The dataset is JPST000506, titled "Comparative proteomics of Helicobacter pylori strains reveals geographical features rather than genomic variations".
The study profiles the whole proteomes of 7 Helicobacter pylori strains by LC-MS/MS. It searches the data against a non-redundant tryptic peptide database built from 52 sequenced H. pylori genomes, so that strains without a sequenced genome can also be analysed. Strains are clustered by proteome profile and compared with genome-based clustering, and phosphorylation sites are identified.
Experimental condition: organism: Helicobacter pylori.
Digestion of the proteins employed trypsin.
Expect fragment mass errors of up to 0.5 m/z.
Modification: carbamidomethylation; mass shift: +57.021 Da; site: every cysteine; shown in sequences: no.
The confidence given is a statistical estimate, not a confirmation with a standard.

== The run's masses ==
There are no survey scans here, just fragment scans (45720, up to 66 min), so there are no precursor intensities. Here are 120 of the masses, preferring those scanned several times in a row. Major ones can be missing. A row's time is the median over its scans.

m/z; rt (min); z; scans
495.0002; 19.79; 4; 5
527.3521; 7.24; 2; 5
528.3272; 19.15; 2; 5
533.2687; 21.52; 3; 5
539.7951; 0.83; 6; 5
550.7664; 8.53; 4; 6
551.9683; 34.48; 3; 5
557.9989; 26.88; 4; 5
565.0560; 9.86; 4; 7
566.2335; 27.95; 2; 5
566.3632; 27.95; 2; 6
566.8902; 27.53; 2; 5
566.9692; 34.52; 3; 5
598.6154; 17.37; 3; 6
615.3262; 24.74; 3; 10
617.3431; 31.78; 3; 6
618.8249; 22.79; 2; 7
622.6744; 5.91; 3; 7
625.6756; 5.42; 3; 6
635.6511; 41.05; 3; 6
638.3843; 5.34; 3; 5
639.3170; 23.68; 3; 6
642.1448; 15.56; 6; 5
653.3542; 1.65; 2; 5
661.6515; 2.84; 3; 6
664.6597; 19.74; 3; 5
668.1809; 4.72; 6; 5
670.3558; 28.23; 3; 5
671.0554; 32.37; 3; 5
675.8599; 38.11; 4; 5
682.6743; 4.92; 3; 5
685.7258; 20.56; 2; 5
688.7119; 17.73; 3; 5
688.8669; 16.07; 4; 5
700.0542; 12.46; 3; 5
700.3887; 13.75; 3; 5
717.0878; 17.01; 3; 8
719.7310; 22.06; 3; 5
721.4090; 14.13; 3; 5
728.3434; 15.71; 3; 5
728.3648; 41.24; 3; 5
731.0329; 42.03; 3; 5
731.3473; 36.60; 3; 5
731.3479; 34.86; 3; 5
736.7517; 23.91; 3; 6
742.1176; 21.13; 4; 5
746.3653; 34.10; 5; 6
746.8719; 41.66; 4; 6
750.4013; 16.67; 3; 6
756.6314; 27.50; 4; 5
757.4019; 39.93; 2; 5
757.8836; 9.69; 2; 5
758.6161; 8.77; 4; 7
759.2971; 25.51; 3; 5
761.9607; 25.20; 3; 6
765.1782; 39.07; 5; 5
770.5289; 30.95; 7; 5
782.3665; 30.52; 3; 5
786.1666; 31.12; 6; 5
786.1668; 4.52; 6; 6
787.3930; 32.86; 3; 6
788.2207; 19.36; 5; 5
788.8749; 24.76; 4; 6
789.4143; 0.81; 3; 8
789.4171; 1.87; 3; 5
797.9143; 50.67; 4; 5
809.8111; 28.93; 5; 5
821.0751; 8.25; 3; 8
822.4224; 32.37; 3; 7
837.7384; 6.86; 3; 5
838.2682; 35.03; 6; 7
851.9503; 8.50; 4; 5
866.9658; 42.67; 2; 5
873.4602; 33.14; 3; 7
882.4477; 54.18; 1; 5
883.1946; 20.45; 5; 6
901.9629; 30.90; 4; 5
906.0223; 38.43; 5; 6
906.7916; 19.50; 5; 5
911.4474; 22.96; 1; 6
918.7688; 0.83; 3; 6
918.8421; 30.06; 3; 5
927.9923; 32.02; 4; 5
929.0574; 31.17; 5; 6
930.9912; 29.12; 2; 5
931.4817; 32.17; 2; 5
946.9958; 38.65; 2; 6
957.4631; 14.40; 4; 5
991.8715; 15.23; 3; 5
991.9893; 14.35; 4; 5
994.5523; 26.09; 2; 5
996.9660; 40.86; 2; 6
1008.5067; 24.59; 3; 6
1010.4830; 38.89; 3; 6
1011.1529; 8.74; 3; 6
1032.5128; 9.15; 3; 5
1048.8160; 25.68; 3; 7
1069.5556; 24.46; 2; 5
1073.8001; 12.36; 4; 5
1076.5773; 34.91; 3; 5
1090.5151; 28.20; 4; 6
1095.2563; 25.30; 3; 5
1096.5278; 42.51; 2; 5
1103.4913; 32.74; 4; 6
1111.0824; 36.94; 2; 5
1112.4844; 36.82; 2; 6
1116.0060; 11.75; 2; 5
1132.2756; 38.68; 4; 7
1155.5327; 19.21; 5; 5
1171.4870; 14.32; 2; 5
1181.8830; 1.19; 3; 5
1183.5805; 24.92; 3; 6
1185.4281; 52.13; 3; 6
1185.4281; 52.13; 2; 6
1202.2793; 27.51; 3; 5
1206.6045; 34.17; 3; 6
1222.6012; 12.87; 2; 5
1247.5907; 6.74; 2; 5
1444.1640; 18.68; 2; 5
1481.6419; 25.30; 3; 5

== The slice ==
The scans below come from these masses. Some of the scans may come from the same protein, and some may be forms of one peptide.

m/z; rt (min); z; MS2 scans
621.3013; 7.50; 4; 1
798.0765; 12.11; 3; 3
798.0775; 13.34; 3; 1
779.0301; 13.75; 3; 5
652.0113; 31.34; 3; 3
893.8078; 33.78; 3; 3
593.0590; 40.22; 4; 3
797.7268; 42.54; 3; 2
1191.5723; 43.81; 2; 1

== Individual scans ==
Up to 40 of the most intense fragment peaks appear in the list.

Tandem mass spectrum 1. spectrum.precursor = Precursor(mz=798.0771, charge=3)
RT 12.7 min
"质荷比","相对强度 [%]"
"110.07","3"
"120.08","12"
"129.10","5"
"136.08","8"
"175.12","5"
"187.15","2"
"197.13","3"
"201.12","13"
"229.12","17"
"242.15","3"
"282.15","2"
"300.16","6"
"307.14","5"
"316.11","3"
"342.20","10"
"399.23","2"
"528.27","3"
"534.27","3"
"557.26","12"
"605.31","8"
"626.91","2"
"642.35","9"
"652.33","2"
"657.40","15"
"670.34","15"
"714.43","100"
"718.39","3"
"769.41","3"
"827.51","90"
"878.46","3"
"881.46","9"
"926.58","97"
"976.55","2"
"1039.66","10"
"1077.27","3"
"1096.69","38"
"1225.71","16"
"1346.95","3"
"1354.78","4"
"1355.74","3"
Peaks accounted for:
307.14: y2+
534.27: y4+
605.31: y5+
718.39: y6+
881.46: y7+
229.12: b2+
300.16: b3+
399.23: b4+
342.20: b8++
129.10: y1-H2O+
976.55: y8-H2O+
282.15: b3-H2O+
201.12: a2+
136.08: Imm-Y
Best candidate: EVAVLGGGDTAVEEAIYLANICK
Confidence: probable, 90%
Alternative assignments: none
Protein: Thioredoxin reductase (trxB, P56431)

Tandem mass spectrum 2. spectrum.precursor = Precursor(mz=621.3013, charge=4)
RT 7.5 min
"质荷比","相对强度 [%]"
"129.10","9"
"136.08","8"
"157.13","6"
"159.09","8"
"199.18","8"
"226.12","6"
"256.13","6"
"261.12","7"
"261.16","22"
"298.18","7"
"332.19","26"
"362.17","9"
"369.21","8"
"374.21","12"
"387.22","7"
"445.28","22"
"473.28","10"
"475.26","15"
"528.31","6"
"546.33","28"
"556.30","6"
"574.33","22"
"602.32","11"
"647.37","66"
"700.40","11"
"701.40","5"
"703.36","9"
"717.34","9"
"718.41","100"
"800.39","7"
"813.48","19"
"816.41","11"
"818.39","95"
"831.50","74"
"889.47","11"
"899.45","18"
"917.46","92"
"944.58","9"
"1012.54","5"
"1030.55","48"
Peaks accounted for:
475.26: y4+
546.33: y5+
917.46: y8+
818.39: y14++
1030.55: b10+
718.41: b13++
129.10: y1-H2O+
528.31: y5-H2O+
899.45: y8-H2O+
717.34: y12-H2O++
1012.54: b10-H2O+
136.08: Imm-Y
Best candidate: GMPLQM(+15.99)DGALNYQEFSHAKVTK as its M+1 isotope
Confidence: unlikely, 15%
Alternative assignments: GM(+15.99)PLQMDGALNYQEFSHAKVTK as its M+1 isotope [unlikely, 10%]; GM(+15.99)PLQMDGALN(+0.98)YQEFSHAKVTK [unlikely, 10%]; GM(+15.99)PLQ(+0.98)MDGALNYQEFSHAKVTK [unlikely, 5%]; something else [possible, 60%]
Protein: Endolytic murein transglycosylase (mltG, A0A2A6WWV6), if the peptide is right

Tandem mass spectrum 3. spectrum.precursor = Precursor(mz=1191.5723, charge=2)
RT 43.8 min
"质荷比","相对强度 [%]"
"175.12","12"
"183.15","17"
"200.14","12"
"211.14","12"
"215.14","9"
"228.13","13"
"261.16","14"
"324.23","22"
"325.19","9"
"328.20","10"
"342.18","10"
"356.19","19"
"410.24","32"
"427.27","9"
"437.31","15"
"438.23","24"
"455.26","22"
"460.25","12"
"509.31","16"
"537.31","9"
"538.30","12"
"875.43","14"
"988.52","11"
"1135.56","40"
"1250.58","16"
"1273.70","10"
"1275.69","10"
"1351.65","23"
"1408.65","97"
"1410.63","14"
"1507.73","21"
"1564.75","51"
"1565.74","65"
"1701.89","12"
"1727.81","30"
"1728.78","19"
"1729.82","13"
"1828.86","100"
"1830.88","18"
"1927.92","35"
Peaks accounted for:
175.12: y1+
988.52: y7+
1135.56: y8+
1250.58: y9+
1351.65: y10+
1408.65: y11+
1507.73: y12+
1564.75: y13+
1727.81: y14+
1828.86: y15+
1927.92: y16+
228.13: b3+
342.18: b4+
455.26: b5+
211.14: b3-NH3+
324.23: b4-H2O+
437.31: b5-H2O+
438.23: b5-NH3+
537.31: b6-NH3+
200.14: a3+
427.27: a5+
875.43: y6+ or b9+
1728.78: y14+ iso1
Best candidate: VGANLVTYGVGTDFLYNMYER
Confidence: confident, 99%
Alternative assignments: none
Protein: a variant or close relative of Hop family outer membrane protein HopF (hopF, A0A7K1NYD2)

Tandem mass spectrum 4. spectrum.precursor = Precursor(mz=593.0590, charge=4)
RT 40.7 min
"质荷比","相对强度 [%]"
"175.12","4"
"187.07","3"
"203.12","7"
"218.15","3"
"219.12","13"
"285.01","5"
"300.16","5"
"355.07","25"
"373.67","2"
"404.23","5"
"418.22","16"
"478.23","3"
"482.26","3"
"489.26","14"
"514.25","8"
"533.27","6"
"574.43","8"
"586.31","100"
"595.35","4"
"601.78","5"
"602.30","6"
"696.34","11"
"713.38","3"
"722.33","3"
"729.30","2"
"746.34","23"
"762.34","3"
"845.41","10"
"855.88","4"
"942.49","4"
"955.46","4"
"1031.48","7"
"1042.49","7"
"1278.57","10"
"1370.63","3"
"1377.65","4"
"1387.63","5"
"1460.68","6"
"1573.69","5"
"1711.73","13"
Peaks accounted for:
285.01: y5++
955.46: y9+
478.23: y9++
1042.49: y10+
713.38: b7+
942.49: b9+
187.07: y2-NH3+
300.16: y3-NH3+
696.34: b7-NH3+
Best candidate: VGGKEEITQVATISANSDHNIGK as its M+1 isotope
Confidence: probable, 90%
Alternative assignments: none
Protein: Chaperonin GroEL (groEL, P42383)

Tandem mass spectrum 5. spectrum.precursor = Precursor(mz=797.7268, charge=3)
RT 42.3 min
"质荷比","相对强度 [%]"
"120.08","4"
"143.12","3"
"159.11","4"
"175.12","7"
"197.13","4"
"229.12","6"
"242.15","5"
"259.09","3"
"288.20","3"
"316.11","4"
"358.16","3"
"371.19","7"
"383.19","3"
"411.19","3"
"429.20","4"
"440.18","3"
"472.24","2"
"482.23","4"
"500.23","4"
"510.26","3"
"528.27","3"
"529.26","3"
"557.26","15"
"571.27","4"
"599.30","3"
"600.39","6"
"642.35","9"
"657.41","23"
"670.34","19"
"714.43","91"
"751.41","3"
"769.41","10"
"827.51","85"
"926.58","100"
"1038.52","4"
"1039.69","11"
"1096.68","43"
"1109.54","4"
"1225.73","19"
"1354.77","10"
Peaks accounted for:
175.12: y1+
371.19: b4+
472.24: b5+
600.39: b6+
714.43: b7+
1096.68: b11+
1225.73: b12+
1354.77: b13+
Best candidate: ANQGTQNAPTLEEKNYQKAER as its M+1 isotope
Confidence: unlikely, 30%
Alternative assignments: ANQGTQN(+0.98)APTLEEKNYQKAER [unlikely, 30%]; SVDMGFFSGIQLAGETFQSTLR [unlikely, 10%]; ANQGTQNAPTLEEKN(+0.98)YQKAER [unlikely, 10%]; something else [unlikely, 20%]
Protein: a variant or close relative of Plasminogen-binding protein PgbA (pgbA, Q9ZLW8), if the peptide is right

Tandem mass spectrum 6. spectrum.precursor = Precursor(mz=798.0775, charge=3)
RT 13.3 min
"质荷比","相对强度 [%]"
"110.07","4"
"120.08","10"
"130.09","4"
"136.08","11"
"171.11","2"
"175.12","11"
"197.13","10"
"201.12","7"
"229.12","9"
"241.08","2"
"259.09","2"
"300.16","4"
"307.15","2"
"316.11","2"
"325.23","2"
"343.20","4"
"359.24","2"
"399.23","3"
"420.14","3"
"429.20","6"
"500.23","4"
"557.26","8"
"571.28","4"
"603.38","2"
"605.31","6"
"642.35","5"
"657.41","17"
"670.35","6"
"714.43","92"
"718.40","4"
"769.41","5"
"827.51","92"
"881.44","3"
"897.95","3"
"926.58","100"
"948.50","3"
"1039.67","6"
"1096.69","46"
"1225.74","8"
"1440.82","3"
The same precursor as scan 1. Recurring here: scan 1's b2+, b3+, b4+, y2+, y5+ and y6+.
Peaks accounted for:
307.15: y2+
420.14: y3+
605.31: y5+
718.40: y6+
229.12: b2+
300.16: b3+
399.23: b4+
130.09: y1-NH3+
201.12: a2+
136.08: Imm-Y
Best candidate: EVAVLGGGDTAVEEAIYLANICK
Confidence: probable, 90%
Alternative assignments: none
Protein: Thioredoxin reductase (trxB, P56431)

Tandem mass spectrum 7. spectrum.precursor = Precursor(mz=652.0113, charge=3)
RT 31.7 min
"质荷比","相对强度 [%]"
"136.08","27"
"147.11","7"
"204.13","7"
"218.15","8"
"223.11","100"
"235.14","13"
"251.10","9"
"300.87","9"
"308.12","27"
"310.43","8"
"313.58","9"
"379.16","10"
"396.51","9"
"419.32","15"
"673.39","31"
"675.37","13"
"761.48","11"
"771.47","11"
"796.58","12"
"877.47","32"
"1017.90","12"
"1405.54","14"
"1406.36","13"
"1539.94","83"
Peaks accounted for:
147.11: y1+
218.15: y2+
761.48: y6+
673.39: y11++
251.10: b2+
419.32: b7++
223.11: a2+
Best candidate: LHTKEEVLENCRNIAK
Confidence: confident, 99%
Alternative assignments: none
Protein: a variant or close relative of Aliphatic amidase (amiE, O25067)

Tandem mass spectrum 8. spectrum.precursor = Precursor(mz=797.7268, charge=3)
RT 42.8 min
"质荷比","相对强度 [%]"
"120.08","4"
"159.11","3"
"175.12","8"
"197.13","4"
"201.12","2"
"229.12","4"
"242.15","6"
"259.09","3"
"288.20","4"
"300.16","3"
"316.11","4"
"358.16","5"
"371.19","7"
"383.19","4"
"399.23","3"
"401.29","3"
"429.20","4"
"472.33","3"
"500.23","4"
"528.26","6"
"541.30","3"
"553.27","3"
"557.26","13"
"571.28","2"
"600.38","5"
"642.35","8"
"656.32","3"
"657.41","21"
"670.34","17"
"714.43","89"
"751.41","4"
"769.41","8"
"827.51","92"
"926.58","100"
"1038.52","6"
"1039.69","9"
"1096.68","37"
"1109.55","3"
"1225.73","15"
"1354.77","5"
Peaks accounted for:
175.12: y1+
288.20: y2+
751.41: y6+
1038.52: y9+
1109.55: y10+
371.19: y3-H2O+
472.33: b5-H2O+
159.11: a2+
120.08: Imm-F
Best candidate: SVDMGFFSGIQLAGETFQSTLR
Confidence: unlikely, 25%
Alternative assignments: ANQGTQN(+0.98)APTLEEKNYQKAER [unlikely, 15%]; ANQGTQNAPTLEEKNYQKAER as its M+1 isotope [unlikely, 5%]; something else [possible, 55%]
Protein: Adhesin (alpA, A0PAQ8), if the peptide is right

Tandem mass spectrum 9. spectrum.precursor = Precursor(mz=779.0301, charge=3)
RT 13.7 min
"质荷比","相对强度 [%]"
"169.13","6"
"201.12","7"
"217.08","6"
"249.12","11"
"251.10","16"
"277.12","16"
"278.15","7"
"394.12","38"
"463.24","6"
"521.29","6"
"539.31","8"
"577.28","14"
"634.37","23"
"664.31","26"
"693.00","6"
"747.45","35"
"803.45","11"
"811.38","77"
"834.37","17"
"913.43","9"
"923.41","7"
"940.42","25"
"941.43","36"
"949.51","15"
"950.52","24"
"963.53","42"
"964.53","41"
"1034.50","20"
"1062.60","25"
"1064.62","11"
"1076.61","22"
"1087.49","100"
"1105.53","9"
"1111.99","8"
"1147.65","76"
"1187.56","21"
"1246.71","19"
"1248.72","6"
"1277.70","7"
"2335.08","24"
Peaks accounted for:
950.52: y8+
277.12: b5++
463.24: b8++
1187.56: b10+
913.43: b16++
1277.70: y11-H2O+
201.12: b2-H2O+
664.31: b6-NH3+
940.42: y16-NH3++ or y16-H2O++
Best candidate: MSYGNKIMDFTPPTLQDYIT
Confidence: possible, 60%
Alternative assignments: something else [possible, 40%]
Protein: Vacuolating cytotoxin autotransporter (vacA_4, A0AAD1DFG1), if the peptide is right

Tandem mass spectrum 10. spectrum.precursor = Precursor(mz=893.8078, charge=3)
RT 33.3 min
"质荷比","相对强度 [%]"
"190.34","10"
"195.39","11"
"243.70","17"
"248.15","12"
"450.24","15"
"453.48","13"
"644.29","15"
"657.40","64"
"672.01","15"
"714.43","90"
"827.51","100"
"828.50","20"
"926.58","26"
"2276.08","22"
Peaks accounted for:
195.39: y3++
714.43: y6+
827.51: y7+
450.24: y8++
644.29: b6+
926.58: b17++
828.50: y7+ iso1
Best candidate: AFLKPSHCVILDEPSSAIDPIIEK
Confidence: possible, 60%
Alternative assignments: something else [possible, 40%]
Protein: ABC transporter ATP-binding protein (HGK51_02950, A0ABD7CC41), if the peptide is right

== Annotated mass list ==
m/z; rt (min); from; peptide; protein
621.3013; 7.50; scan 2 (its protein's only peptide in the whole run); GMPLQM(+15.99)DGALNYQEFSHAKVTK as its M+1 isotope (only a guess); mltG, if the peptide is right (rests on one peptide)
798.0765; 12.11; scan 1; EVAVLGGGDTAVEEAIYLANICK; trxB
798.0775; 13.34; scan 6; EVAVLGGGDTAVEEAIYLANICK; trxB
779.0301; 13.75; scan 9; MSYGNKIMDFTPPTLQDYIT (uncertain); Vacuolating cytotoxin autotransporter (A0AAD1DFG1), if the peptide is right
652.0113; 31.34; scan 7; LHTKEEVLENCRNIAK; a variant or close relative of amiE
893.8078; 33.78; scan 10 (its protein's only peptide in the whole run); AFLKPSHCVILDEPSSAIDPIIEK (uncertain); ABC transporter ATP-binding protein (A0ABD7CC41), if the peptide is right (rests on one peptide)
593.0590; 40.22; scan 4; VGGKEEITQVATISANSDHNIGK as its M+1 isotope; groEL
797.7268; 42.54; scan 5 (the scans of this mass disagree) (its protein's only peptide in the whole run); ANQGTQNAPTLEEKNYQKAER as its M+1 isotope (only a guess); a variant or close relative of pgbA, if the peptide is right (rests on one peptide)
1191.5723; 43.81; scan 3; VGANLVTYGVGTDFLYNMYER; a variant or close relative of hopF